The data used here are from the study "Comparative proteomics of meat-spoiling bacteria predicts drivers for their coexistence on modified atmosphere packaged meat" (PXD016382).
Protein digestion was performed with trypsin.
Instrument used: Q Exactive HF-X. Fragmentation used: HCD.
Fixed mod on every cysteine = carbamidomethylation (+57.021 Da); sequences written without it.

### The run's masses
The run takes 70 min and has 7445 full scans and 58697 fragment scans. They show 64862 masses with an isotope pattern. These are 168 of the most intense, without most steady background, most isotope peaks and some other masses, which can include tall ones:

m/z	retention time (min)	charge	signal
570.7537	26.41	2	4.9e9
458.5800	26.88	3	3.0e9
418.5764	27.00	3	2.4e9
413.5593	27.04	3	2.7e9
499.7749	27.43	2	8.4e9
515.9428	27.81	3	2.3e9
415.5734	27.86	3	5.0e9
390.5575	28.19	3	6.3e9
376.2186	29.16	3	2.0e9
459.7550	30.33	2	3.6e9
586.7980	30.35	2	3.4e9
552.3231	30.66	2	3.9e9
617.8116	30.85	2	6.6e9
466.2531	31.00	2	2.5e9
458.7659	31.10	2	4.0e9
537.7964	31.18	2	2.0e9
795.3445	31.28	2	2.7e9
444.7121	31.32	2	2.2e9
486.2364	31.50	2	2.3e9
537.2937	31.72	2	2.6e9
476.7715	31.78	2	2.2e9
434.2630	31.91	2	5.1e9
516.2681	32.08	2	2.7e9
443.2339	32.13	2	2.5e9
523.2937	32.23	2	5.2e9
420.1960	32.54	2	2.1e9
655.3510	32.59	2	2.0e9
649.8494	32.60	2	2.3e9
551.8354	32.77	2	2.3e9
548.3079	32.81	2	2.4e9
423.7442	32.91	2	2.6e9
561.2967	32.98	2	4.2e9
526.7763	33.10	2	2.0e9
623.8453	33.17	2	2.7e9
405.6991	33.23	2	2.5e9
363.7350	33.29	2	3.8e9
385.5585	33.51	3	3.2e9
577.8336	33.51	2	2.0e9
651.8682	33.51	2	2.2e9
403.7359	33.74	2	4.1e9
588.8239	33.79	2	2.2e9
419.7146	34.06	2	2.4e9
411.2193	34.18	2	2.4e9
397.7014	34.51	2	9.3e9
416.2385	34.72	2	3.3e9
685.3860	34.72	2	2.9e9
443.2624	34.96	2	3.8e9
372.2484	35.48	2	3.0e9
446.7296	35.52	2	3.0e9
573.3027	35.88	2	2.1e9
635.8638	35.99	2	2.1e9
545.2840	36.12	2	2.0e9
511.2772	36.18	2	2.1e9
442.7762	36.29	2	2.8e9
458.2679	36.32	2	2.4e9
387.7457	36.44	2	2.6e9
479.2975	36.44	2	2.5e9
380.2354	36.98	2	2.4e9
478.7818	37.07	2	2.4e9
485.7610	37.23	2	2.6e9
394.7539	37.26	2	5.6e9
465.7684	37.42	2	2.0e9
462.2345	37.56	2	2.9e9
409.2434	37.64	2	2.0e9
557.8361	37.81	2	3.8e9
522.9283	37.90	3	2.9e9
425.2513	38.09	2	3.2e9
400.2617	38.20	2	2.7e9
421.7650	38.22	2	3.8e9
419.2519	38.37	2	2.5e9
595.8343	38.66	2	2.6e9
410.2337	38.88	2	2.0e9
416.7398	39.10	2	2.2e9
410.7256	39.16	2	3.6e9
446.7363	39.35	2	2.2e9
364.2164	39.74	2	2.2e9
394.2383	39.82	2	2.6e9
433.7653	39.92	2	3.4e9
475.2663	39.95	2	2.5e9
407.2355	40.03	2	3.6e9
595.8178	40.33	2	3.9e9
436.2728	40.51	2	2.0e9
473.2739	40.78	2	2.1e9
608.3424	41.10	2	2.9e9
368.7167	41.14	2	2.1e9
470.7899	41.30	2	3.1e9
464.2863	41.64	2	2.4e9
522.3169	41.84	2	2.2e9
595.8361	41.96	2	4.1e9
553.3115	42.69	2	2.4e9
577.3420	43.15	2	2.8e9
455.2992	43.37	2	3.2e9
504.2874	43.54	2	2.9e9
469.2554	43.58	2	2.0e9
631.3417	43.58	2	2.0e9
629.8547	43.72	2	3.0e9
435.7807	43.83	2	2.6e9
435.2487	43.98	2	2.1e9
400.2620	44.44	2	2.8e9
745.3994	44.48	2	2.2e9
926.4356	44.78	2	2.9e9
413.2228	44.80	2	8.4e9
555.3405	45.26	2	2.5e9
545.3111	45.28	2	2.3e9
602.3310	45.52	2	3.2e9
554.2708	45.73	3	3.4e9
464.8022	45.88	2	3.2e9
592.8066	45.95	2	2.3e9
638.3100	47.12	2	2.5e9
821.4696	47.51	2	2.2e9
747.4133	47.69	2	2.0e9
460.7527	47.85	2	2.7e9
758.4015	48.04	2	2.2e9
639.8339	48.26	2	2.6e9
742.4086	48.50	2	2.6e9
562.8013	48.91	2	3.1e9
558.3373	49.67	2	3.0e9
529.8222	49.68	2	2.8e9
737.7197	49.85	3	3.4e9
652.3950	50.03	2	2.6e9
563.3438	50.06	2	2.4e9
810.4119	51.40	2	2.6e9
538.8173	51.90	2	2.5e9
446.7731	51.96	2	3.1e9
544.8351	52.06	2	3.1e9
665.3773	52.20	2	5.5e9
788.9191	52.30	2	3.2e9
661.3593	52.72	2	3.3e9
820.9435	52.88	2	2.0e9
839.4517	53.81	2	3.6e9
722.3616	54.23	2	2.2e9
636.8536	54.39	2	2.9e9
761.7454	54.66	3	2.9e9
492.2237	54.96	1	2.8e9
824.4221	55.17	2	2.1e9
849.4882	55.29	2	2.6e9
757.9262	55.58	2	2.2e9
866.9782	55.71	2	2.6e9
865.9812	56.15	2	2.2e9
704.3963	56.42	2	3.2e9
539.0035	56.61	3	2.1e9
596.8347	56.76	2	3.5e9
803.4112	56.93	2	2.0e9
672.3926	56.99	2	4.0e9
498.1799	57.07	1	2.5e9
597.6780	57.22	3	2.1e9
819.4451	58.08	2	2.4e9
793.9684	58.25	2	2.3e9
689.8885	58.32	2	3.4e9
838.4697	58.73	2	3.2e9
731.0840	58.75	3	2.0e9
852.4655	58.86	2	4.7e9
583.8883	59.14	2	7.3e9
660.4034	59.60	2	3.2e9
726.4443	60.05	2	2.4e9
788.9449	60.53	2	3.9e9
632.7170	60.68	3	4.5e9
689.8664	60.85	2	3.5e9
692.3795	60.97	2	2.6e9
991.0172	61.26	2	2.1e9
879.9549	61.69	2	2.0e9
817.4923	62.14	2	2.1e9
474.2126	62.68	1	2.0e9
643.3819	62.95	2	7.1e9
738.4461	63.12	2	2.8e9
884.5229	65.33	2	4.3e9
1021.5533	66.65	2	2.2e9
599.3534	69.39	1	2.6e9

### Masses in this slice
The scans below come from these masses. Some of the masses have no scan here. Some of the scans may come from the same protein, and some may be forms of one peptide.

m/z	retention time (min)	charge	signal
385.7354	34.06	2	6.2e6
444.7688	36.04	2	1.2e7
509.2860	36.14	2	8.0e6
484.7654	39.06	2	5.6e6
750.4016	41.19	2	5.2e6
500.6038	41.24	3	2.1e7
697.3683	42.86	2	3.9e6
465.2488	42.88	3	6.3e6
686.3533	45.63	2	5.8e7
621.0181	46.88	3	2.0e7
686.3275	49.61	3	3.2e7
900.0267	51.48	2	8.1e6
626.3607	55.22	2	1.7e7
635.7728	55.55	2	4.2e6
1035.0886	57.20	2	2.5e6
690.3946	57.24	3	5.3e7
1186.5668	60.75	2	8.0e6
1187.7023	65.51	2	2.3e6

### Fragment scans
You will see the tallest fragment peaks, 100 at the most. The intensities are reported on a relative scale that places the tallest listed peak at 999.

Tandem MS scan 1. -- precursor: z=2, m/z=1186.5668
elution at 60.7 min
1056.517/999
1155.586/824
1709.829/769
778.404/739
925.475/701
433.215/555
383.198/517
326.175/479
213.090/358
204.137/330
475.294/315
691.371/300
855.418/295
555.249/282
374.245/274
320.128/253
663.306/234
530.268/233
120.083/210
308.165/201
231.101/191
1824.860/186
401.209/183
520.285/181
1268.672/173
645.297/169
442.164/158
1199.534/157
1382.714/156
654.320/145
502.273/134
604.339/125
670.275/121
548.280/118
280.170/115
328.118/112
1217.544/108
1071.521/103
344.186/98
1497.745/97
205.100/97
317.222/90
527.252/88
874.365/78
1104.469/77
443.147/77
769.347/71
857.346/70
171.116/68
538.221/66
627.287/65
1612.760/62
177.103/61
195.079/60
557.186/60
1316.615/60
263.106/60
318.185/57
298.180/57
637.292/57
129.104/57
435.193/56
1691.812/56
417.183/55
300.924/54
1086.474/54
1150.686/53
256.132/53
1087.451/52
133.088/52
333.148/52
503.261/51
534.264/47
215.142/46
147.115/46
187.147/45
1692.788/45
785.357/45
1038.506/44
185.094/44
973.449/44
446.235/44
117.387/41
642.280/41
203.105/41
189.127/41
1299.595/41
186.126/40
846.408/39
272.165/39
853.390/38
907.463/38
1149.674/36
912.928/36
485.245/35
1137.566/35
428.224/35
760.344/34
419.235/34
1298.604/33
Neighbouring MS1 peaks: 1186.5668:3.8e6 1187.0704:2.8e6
Possible sequences:
- ETLGFDPDDNIVMFSSETGLGK (0.99)
Source protein: Probable GTP-binding protein EngB (engB, A0A1D2KQB9)
Interpreted peaks:
y_1	147.115
y_2	204.137
y_3	317.222
y_4	374.245
y_5	475.294
y_6	604.339
y_7	691.371
y_8	778.404
y_9	925.475
y_10	1056.517
y_11	1155.586
y_12	1268.672
y_13	1382.714
y_14	1497.745
y_15	1612.760
y_16	1709.829
y_16²⁺	855.418
y_17	1824.860
y_17²⁺	912.928
y_20²⁺	1071.521
b_2	231.101
b_3	344.186
b_4	401.209
b_5	548.280
b_6	663.306
b_10	1104.469
b_11	1217.544
b_12	1316.615
y_1-H2O	129.104
y_2-H2O	186.126
y_9-H2O	907.463
y_10-H2O	1038.506
y_11-H2O	1137.566
y_16-H2O	1691.812
y_16-NH3	1692.788
y_16-H2O²⁺	846.408
b_2-H2O	213.090
b_3-H2O	326.175
b_4-H2O	383.198
b_5-H2O	530.268
b_6-H2O	645.297
b_11-H2O	1199.534
b_12-H2O	1298.604
b_12-NH3	1299.595
a_2	203.105
a_5	520.285
internal LG	171.116
internal GF-CO	177.103
internal TL-CO	187.147
internal GF	205.100
internal TL	215.142
internal FD	263.106
internal TLG	272.165
internal LGF	318.185
internal GFD	320.128
internal DPD	328.118
internal GFDP	417.183
internal TLGF	419.235
internal LGFD	433.215
internal PDDN	442.164
internal DPDD	443.147
internal PDDNI	555.249
internal PDDNIV	654.320
Imm-F	120.083

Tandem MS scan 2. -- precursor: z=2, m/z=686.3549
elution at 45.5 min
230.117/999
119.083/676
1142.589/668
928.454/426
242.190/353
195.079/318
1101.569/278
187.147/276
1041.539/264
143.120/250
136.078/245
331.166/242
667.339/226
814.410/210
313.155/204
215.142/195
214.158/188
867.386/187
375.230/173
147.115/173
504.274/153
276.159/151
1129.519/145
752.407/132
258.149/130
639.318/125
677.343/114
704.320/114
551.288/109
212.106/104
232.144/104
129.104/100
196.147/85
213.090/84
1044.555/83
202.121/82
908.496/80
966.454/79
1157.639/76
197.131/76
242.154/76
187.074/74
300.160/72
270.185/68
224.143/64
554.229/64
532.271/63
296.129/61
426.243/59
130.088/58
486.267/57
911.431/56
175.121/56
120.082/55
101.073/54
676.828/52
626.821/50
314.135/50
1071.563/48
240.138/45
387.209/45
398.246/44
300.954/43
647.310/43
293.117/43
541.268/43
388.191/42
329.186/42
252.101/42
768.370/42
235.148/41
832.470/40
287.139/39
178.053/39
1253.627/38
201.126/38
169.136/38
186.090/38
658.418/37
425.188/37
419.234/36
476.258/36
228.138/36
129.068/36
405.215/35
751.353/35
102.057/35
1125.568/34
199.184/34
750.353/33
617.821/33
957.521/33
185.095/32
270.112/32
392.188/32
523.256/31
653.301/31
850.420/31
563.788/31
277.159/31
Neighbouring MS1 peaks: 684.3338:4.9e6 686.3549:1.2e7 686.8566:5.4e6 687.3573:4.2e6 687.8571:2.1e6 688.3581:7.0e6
Possible sequences:
- TQTLNFYEVEK (0.99)
Source protein: Probable GTP-binding protein EngB (engB, A0A1D2KQB9)
Interpreted peaks:
y_1	147.115
y_2	276.159
y_3	375.230
y_4	504.274
y_5	667.339
y_6	814.410
y_7	928.454
y_8	1041.539
y_9	1142.589
b_2	230.117
b_3	331.166
y_1-H2O	129.104
y_1-NH3	130.088
y_2-H2O	258.149
y_4-H2O	486.267
y_7-NH3	911.431
y_9-NH3	1125.568
y_10-NH3	1253.627
y_10-H2O²⁺	626.821
b_2-H2O	212.106
b_2-NH3	213.090
b_3-H2O	313.155
b_3-NH3	314.135
b_4-H2O	426.243
b_5-NH3	541.268
b_7-H2O	850.420
a_2	202.121
precursor-H2O²⁺	677.343
internal TL-CO	187.147
internal TL-H2O	197.131
internal TL	215.142
internal LN	228.138
internal YE	293.117
internal TLN	329.186
internal YEV	392.188
internal NFY	425.188
internal TLNF	476.258
internal NFYE	554.229
Imm-Q	101.073
Imm-E	102.057
Imm-F	120.082
Imm-Y	136.078
Further peaks fit a co-eluting peptide: QIYVYGDNWGR/2 at m/z 685.84, with y_1 175.121, y_2 232.144, b_2 242.154, y_4 532.271, y_6 704.320, y_7 867.386, y_8 966.454, y_9 1129.519

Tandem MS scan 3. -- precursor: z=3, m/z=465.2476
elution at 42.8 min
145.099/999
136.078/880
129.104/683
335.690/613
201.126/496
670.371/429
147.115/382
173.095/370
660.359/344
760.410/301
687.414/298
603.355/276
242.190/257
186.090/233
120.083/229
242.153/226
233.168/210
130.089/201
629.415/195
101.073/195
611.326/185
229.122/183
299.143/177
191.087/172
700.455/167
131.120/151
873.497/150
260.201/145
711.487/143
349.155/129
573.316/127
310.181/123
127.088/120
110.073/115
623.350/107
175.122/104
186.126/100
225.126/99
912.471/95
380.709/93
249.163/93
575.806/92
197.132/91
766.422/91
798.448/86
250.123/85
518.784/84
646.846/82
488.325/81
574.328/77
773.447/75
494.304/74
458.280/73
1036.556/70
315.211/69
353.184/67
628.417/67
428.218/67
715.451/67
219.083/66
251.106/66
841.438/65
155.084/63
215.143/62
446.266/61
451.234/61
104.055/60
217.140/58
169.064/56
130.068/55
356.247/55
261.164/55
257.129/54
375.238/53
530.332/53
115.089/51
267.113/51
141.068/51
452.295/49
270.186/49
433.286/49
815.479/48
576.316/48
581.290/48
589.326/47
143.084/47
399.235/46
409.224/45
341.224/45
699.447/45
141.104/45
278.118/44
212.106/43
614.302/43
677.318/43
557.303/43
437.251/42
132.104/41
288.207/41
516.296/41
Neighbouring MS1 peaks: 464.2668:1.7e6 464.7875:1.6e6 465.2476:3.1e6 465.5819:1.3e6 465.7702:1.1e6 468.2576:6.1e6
Possible sequences:
- TAANYLHELAYK (0.99)
Source protein: DNA polymerase III subunit alpha (CNY62_08770, A0A1D2LZ02)
Interpreted peaks:
y_1	147.115
y_2	310.181
y_4	494.304
y_5	623.350
y_6	760.410
y_6²⁺	380.709
y_7	873.497
y_7²⁺	437.251
y_8	1036.556
y_8²⁺	518.784
y_9²⁺	575.806
y_10²⁺	611.326
y_11²⁺	646.846
b_2	173.095
y_1-H2O	129.104
y_1-NH3	130.089
b_2-H2O	155.084
a_2	145.099
internal AAN	257.129
internal ANY	349.155
internal HELA	451.234
Imm-H	110.073
Imm-Y	136.078

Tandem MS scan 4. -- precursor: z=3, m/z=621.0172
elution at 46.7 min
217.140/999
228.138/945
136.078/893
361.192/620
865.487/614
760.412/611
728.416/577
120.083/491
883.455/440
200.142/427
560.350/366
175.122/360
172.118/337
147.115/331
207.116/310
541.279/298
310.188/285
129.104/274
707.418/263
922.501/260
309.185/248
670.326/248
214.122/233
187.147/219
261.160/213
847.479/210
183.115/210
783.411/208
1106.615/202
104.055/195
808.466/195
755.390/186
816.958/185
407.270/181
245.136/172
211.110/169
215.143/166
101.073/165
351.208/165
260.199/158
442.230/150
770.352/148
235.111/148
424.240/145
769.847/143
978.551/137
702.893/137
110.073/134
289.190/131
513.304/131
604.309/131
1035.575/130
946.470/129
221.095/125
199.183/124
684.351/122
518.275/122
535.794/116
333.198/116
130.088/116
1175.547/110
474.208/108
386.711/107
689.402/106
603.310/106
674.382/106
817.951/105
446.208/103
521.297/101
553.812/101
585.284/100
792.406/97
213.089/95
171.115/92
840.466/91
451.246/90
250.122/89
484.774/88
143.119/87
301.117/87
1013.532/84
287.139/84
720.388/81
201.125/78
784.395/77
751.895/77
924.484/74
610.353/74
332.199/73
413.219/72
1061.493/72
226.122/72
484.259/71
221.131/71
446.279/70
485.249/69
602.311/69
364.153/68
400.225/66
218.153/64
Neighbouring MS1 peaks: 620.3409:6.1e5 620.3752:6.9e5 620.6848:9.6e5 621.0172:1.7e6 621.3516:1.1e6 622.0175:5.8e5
Possible sequences:
- YGVQHVAQIGTFGTLAAK (0.90)
Source protein: DNA polymerase III subunit alpha (CNY62_08770, A0A1D2LZ02)
Interpreted peaks:
y_1	147.115
y_2	218.153
y_3	289.190
y_6	560.350
y_7	707.418
y_8	808.466
y_9	865.487
y_11	1106.615
y_11²⁺	553.812
b_2	221.095
b_5	585.284
b_6	684.351
b_7	755.390
b_8	883.455
b_8²⁺	442.230
y_1-H2O	129.104
y_1-NH3	130.088
y_2-H2O	200.142
y_2-NH3	201.125
y_7-H2O	689.402
y_9-H2O	847.479
y_9-H2O²⁺	424.240
y_17-H2O²⁺	840.466
b_10-H2O²⁺	518.275
internal QIGT	400.225
Imm-Q	101.073
Imm-H	110.073
Imm-F	120.083
Imm-Y	136.078

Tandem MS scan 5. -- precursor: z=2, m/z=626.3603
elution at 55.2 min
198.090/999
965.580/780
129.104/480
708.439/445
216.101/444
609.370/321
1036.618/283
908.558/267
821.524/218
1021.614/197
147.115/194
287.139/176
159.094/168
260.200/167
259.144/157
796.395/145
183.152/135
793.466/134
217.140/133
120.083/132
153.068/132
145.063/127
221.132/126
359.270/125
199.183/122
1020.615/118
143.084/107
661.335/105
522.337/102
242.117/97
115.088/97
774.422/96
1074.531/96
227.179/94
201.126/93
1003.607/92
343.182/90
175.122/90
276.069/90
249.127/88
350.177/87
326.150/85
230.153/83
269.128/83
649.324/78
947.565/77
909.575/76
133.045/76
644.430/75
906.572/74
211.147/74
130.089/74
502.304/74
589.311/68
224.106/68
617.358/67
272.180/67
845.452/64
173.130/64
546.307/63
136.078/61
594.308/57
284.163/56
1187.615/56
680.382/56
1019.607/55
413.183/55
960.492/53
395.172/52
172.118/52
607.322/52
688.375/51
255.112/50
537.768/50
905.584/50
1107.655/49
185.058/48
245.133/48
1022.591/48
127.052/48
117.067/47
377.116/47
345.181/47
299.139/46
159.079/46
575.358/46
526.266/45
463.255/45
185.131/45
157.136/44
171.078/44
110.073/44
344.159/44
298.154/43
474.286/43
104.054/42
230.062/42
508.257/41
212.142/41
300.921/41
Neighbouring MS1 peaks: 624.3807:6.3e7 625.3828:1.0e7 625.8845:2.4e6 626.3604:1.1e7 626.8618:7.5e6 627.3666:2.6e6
Possible sequences:
- GSAAGSLVSYVLK (0.99)
Source protein: DNA polymerase III subunit alpha (CNY62_08770, A0A1D2LZ02)
Interpreted peaks:
y_1	147.115
y_2	260.200
y_3	359.270
y_4	522.337
y_5	609.370
y_6	708.439
y_7	821.524
y_8	908.558
y_9	965.580
y_10	1036.618
y_11	1107.655
b_2	145.063
b_3	216.101
b_4	287.139
b_5	344.159
y_1-H2O	129.104
y_1-NH3	130.089
y_9-H2O	947.565
y_9-H2O²⁺	474.286
b_2-H2O	127.052
b_3-H2O	198.090
b_4-H2O	269.128
b_5-H2O	326.150
b_6-H2O	413.183
b_7-H2O	526.266
a_2	117.067
a_4	259.144
precursor-H2O²⁺	617.358
internal AA-CO	115.088
internal AA	143.084
internal SA	159.079
internal SL-CO	173.130
internal SL	201.126
internal VSY	350.177
Imm-Y	136.078

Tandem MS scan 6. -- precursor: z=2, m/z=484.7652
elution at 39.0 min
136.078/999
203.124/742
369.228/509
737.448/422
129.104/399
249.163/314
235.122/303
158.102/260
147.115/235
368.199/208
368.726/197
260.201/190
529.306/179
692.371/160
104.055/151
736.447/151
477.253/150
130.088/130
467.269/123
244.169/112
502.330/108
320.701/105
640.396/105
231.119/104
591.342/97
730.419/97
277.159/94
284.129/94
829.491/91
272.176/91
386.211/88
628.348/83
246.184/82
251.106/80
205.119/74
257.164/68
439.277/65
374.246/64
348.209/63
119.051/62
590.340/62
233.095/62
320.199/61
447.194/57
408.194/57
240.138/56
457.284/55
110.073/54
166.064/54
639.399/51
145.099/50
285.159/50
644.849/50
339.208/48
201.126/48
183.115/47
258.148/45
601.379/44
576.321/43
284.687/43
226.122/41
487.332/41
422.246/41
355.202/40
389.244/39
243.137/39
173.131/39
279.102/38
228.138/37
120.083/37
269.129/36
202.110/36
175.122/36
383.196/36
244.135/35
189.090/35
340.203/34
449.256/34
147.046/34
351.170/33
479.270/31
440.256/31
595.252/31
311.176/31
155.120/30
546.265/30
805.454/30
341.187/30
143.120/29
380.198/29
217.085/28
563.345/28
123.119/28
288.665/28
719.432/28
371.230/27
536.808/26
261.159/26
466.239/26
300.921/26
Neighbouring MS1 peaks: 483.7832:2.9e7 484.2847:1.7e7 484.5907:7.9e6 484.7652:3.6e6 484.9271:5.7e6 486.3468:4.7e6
Possible sequences:
- YLYPADVK (0.95)
Source protein: DNA polymerase III subunit alpha (CNY62_08770, A0A1D2LZ02)
Interpreted peaks:
y_1	147.115
y_2	246.184
y_5	529.306
y_6	692.371
y_7	805.454
b_2	277.159
y_1-H2O	129.104
y_1-NH3	130.088
a_2	249.163
internal PAD	284.129
internal PADV	383.196
internal YPAD	447.194
Imm-Y	136.078

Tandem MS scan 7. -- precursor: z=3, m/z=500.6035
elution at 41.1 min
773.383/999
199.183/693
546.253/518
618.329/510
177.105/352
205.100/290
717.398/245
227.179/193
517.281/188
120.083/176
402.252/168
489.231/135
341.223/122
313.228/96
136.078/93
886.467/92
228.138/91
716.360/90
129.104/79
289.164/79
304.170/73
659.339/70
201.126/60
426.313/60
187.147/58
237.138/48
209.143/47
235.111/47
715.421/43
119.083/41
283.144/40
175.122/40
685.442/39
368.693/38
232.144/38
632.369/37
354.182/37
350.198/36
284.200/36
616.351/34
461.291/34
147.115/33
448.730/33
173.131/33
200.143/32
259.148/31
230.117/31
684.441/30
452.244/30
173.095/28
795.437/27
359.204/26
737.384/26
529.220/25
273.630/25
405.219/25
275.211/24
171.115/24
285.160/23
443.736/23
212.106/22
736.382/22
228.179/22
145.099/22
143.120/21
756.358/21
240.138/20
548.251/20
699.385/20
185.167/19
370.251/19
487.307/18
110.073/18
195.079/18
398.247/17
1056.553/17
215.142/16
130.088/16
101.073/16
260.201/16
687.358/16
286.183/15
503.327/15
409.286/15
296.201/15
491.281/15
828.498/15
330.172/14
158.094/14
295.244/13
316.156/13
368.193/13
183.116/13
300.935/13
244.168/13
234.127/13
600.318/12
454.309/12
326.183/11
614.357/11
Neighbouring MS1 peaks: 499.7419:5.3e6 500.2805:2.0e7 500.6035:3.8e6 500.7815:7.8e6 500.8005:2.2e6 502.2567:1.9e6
Compared with scan 2, the neutral mass is about 128.09 Da heavier. The peaks in common include scan 2's b_2 and y_1. Moved by the same mass: that scan's y_3 to 503.327 (y_4 here), y_4 to 632.369 (y_5 here), y_5 to 795.437 (y_6 here), y_7 to 1056.553 (y_8 here).
Possible sequences:
- TQTLNFYEVEKK (0.90)
Source protein: Probable GTP-binding protein EngB (engB, A0A1D2KQB9)
Interpreted peaks:
y_1	147.115
y_2	275.211
y_4	503.327
y_5	632.369
y_6	795.437
y_8	1056.553
b_2	230.117
y_1-H2O	129.104
y_1-NH3	130.088
y_5-H2O	614.357
b_2-H2O	212.106
b_6-H2O	687.358
Imm-Q	101.073
Imm-F	120.083
Imm-Y	136.078
Further peaks fit a co-eluting peptide: TAIVEGLAAR/2 at m/z 500.80, with b_2 173.095, y_1 175.122, b_3 286.183, y_5 487.307, y_6 616.351, y_7 715.421

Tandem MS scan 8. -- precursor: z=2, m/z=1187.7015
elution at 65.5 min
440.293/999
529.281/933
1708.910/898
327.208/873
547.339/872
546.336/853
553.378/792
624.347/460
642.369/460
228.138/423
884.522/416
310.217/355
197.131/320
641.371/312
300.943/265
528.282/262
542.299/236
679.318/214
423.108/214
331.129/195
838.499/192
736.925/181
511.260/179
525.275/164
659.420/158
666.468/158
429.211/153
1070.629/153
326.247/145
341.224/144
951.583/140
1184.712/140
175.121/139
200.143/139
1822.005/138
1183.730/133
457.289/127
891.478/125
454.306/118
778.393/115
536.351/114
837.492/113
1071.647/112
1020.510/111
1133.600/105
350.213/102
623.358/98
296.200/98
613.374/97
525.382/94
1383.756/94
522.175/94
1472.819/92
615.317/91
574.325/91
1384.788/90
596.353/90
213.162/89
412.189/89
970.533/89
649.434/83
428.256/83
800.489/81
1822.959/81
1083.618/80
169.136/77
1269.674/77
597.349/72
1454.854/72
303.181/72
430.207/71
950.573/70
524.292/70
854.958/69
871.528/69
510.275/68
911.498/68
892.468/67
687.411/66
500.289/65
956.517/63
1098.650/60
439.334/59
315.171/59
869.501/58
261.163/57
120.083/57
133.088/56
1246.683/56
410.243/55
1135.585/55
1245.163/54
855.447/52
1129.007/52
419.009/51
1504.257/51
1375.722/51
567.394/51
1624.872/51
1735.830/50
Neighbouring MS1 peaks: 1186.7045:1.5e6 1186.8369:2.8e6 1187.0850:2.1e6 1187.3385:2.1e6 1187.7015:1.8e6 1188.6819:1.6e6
Possible sequences:
- NIVIILPVENGEITNLLPEQR (0.90)
Source protein: DNA polymerase III subunit alpha (CNY62_08770, A0A1D2LZ02)
Interpreted peaks:
y_1	175.121
y_2	303.181
y_4	529.281
y_5	642.369
y_7	869.501
y_9	1083.618
y_12	1383.756
y_15	1708.910
y_15²⁺	854.958
y_16	1822.005
y_16²⁺	911.498
b_2	228.138
b_3	327.208
b_4	440.293
b_5	553.378
b_6	666.468
y_5-H2O	624.347
b_5-NH3	536.351
b_6-NH3	649.434
a_2	200.143
a_5	525.382
internal PV-CO	169.136
internal PV	197.131
internal IV	213.162
internal LPV	310.217
internal IVI	326.247
internal NLL	341.224
internal IVII	439.334

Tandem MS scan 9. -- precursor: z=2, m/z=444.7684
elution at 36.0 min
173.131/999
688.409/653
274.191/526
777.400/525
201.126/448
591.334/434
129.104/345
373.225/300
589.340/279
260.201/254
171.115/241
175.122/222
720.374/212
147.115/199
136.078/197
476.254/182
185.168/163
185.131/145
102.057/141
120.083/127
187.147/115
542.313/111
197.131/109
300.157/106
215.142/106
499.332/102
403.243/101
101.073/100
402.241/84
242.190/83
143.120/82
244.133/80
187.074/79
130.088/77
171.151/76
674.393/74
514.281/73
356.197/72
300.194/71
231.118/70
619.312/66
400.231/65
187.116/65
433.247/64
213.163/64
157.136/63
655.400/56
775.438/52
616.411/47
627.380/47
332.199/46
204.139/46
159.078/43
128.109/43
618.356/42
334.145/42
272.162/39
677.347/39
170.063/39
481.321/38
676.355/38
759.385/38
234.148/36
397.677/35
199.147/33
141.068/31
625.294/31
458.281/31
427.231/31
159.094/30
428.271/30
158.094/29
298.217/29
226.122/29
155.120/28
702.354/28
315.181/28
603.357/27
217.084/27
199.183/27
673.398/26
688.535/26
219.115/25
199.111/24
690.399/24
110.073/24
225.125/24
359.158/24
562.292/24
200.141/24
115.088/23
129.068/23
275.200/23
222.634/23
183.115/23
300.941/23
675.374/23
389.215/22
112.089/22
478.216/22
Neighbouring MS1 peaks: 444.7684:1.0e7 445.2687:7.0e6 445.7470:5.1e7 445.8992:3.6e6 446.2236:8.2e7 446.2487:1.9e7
Possible sequences:
- TVVISDVR (0.99)
Source protein: DNA polymerase III subunit alpha (CNY62_08770, A0A1D2LZ02)
Interpreted peaks:
y_1	175.122
y_2	274.191
y_4	476.254
y_5	589.340
y_6	688.409
b_2	201.126
b_3	300.194
y_1-NH3	158.094
b_2-H2O	183.115
a_2	173.131
Imm-R-NH3	112.089

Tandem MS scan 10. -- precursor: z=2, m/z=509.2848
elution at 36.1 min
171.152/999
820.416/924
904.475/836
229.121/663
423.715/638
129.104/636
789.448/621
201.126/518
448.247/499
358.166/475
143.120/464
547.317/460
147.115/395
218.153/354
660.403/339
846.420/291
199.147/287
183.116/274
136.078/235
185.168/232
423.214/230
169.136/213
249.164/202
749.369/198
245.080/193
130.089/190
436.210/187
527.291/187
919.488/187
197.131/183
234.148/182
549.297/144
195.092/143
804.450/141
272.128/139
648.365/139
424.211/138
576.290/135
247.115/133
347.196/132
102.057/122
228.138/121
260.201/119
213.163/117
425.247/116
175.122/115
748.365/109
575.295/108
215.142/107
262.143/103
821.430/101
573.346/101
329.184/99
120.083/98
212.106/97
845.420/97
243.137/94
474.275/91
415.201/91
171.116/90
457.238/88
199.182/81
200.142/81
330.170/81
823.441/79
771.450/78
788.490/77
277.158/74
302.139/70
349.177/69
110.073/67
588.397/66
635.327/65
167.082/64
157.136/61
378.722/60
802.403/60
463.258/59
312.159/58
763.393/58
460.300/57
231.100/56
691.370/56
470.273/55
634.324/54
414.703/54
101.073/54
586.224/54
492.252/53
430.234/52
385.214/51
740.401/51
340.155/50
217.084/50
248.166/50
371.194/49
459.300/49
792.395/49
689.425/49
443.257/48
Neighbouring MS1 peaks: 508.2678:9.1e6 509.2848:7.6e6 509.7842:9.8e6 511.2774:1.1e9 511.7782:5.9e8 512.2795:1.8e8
Possible sequences:
- IDELVTEAK (0.99)
Source protein: DNA polymerase III subunit alpha (CNY62_08770, A0A1D2LZ02)
Interpreted peaks:
y_1	147.115
y_2	218.153
y_3	347.196
y_4	448.247
y_5	547.317
y_6	660.403
y_7	789.448
y_8	904.475
b_2	229.121
b_3	358.166
y_1-H2O	129.104
y_1-NH3	130.089
y_2-H2O	200.142
y_3-H2O	329.184
y_4-H2O	430.234
b_3-H2O	340.155
a_2	201.126
a_3	330.170
internal TEA	302.139
internal ELVT	443.257
internal DELV	457.238
Imm-E	102.057
Further peaks fit a co-eluting peptide: VVGDVLSDSK/2 at m/z 509.78, with b_2 199.147, y_2 234.148, y_3 349.177, y_4 436.210, y_5 549.297, y_6 648.365, y_7 763.393, y_8 820.416, y_9 919.488

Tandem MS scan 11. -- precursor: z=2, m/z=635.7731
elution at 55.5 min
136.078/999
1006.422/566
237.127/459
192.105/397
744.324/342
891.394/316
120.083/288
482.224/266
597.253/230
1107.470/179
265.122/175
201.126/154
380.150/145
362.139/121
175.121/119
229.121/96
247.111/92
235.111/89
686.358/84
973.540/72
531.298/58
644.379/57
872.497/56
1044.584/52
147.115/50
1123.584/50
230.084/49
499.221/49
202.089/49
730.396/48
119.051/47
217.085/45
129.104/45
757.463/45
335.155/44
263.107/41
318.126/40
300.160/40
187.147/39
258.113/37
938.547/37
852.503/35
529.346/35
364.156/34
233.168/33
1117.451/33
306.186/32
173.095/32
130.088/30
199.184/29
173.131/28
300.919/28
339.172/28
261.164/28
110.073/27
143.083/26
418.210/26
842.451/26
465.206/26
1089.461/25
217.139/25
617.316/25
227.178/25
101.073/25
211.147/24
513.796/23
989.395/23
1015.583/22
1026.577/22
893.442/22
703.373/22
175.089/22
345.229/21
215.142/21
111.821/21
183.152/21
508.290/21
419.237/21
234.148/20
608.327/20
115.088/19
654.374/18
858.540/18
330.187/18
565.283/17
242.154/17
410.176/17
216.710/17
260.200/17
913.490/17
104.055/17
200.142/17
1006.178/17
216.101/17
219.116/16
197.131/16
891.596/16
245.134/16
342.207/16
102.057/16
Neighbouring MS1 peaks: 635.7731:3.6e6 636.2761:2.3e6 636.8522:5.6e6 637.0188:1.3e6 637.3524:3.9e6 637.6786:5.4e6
Possible sequences:
- YTDFFDFCR (0.99)
Source protein: DNA polymerase III subunit alpha (CNY62_08770, A0A1D2LZ02)
Interpreted peaks:
y_1	175.121
y_2	335.155
y_3	482.224
y_4	597.253
y_5	744.324
y_6	891.394
y_7	1006.422
y_8	1107.470
b_2	265.122
b_3	380.150
y_2-NH3	318.126
y_5-NH3²⁺	364.156
y_7-NH3	989.395
y_8-H2O	1089.461
b_2-H2O	247.111
b_3-H2O	362.139
a_2	237.127
internal TD	217.085
internal DF-CO	235.111
internal DF	263.107
internal DFF	410.176
Imm-F	120.083
Imm-Y	136.078

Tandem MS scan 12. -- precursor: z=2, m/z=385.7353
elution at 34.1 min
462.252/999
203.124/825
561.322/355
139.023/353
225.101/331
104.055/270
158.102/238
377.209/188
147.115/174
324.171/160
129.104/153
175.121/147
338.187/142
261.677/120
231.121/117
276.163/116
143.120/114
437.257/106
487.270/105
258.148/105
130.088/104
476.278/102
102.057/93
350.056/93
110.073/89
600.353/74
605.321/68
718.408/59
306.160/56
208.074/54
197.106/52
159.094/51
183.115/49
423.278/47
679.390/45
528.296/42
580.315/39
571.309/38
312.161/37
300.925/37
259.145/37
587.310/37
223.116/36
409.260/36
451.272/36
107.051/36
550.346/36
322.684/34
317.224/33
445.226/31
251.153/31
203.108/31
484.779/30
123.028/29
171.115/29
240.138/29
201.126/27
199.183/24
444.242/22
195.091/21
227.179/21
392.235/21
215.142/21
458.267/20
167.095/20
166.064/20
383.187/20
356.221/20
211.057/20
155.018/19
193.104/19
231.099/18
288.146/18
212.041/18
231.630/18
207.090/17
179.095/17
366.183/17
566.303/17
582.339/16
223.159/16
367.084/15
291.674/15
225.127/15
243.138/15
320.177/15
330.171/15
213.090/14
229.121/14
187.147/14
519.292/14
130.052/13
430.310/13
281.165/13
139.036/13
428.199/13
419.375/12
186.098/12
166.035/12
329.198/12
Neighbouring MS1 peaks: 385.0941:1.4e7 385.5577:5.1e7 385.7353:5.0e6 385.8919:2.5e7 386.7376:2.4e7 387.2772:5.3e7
Possible sequences: not identified

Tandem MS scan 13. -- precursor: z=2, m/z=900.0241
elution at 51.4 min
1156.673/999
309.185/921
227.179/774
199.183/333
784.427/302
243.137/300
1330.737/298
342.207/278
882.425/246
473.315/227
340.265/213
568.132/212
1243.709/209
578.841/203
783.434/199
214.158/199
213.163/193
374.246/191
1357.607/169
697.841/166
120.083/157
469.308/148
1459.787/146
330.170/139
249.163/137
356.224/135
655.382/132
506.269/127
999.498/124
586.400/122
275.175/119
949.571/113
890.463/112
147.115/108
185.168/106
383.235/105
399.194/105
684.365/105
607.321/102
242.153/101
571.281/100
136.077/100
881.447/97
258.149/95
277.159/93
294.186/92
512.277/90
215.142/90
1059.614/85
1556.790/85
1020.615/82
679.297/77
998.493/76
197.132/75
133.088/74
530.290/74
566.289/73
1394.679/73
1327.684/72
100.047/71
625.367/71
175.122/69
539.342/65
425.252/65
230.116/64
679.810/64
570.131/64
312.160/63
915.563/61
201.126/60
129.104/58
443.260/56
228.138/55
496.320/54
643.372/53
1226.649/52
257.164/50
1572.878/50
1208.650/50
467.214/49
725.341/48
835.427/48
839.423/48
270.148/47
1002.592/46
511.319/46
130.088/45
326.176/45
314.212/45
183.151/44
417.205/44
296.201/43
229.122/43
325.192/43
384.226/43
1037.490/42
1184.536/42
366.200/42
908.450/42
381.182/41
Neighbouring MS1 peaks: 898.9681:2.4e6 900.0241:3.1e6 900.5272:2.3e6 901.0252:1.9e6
Possible sequences:
- LLLESSPGSTEVIVVQK (0.99)
Source protein: DNA polymerase III subunit alpha (CNY62_08770, A0A1D2LZ02)
Interpreted peaks:
y_1	147.115
y_2	275.175
y_3	374.246
y_4	473.315
y_5	586.400
y_8	915.563
y_9	1002.592
y_10	1059.614
y_11	1156.673
y_11²⁺	578.841
y_12	1243.709
y_13	1330.737
y_14	1459.787
y_15	1572.878
b_2	227.179
b_3	340.265
b_4	469.308
b_6	643.372
y_1-H2O	129.104
y_1-NH3	130.088
y_2-H2O	257.164
y_2-NH3	258.149
b_6-H2O	625.367
a_2	199.183
internal LES-H2O	312.160
internal LES	330.170
internal EVI	342.207
internal LLE	356.224
internal LESS	417.205
internal LLES	443.260
internal PGSTEV	571.281
Further peaks fit a co-eluting peptide: QITQTNIYLDTPDFK/2 at m/z 898.97, with b_2 242.153, y_2 294.186, y_4 506.269, y_5 607.321, y_7 835.427, y_8 998.493

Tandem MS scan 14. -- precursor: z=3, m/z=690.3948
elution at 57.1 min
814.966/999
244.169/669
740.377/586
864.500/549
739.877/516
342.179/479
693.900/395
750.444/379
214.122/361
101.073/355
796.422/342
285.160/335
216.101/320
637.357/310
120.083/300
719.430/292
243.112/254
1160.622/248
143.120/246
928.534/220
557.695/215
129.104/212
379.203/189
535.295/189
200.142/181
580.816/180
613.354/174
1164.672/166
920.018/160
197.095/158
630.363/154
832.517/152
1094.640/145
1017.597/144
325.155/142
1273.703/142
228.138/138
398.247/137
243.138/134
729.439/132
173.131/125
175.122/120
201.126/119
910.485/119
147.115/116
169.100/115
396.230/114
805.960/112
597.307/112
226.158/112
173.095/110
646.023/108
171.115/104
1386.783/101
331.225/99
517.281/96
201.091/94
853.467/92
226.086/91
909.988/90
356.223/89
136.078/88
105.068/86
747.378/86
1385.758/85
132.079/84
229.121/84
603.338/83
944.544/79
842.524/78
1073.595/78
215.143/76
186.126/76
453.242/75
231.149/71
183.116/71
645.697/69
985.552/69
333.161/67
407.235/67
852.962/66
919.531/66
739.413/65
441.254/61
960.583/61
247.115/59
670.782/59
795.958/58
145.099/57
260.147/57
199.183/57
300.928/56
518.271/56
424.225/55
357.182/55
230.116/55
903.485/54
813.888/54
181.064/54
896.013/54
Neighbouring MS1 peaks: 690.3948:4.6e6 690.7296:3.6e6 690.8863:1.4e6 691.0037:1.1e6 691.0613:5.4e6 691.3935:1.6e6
Possible sequences:
- VNQVELLISAVRPDQYPK (0.99)
Source protein: Probable GTP-binding protein EngB (engB, A0A1D2KQB9)
Interpreted peaks:
y_1	147.115
y_2	244.169
y_3	407.235
y_4	535.295
y_6	747.378
y_7	903.485
y_9	1073.595
y_10	1160.622
y_10²⁺	580.816
y_11	1273.703
y_11²⁺	637.357
y_12	1386.783
y_12²⁺	693.900
y_13²⁺	750.444
y_14²⁺	814.966
y_15²⁺	864.500
y_16²⁺	928.534
y_17²⁺	985.552
b_2	214.122
b_3	342.179
b_4	441.254
y_1-H2O	129.104
y_2-H2O	226.158
y_4-H2O	517.281
y_4-NH3	518.271
y_14-H2O²⁺	805.960
y_16-H2O²⁺	919.531
y_16-NH3²⁺	920.018
b_2-NH3	197.095
b_3-NH3	325.155
b_4-NH3	424.225
a_2	186.126
internal AV-CO	143.120
internal AV	171.115
internal IS-CO	173.131
internal IS-H2O	183.116
internal QV-CO	200.142
internal IS	201.126
internal EL-CO	215.143
internal QV	228.138
internal VE	229.121
internal NQ	243.112
internal EL	243.138
internal ELL	356.223
internal QVE	357.182
Imm-Q	101.073
Imm-Y	136.078

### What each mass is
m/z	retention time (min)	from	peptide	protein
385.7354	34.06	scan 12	unlabelled	-
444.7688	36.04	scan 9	TVVISDVR	DNA polymerase III subunit alpha (A0A1D2LZ02)
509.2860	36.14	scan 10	IDELVTEAK	DNA polymerase III subunit alpha (A0A1D2LZ02)
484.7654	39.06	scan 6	YLYPADVK	DNA polymerase III subunit alpha (A0A1D2LZ02)
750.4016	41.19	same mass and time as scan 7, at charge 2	TQTLNFYEVEKK	engB
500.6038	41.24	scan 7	TQTLNFYEVEKK	engB
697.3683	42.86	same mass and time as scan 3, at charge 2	TAANYLHELAYK	DNA polymerase III subunit alpha (A0A1D2LZ02)
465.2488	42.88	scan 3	TAANYLHELAYK	DNA polymerase III subunit alpha (A0A1D2LZ02)
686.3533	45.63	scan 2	TQTLNFYEVEK	engB
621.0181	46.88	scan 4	YGVQHVAQIGTFGTLAAK	DNA polymerase III subunit alpha (A0A1D2LZ02)
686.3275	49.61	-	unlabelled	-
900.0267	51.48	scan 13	LLLESSPGSTEVIVVQK	DNA polymerase III subunit alpha (A0A1D2LZ02)
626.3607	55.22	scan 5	GSAAGSLVSYVLK	DNA polymerase III subunit alpha (A0A1D2LZ02)
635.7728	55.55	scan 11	YTDFFDFCR	DNA polymerase III subunit alpha (A0A1D2LZ02)
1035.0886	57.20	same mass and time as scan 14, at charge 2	VNQVELLISAVRPDQYPK	engB
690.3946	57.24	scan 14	VNQVELLISAVRPDQYPK	engB
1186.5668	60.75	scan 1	ETLGFDPDDNIVMFSSETGLGK	engB
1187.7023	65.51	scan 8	NIVIILPVENGEITNLLPEQR	DNA polymerase III subunit alpha (A0A1D2LZ02)

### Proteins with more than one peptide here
- Scans 1, 2, 7 and 14: 4 peptides of Probable GTP-binding protein EngB (engB, A0A1D2KQB9). These scans cover residues 3-20, 59-70 and 161-182 of its 193 residues.
- Scans 3, 4, 5, 6, 8, 9, 10, 11 and 13: 9 peptides of DNA polymerase III subunit alpha (CNY62_08770, A0A1D2LZ02). These scans cover residues 22-30, 121-141, 173-188, 265-276, 331-343, 390-407, 813-821 and 1046-1062 of its 1098 residues.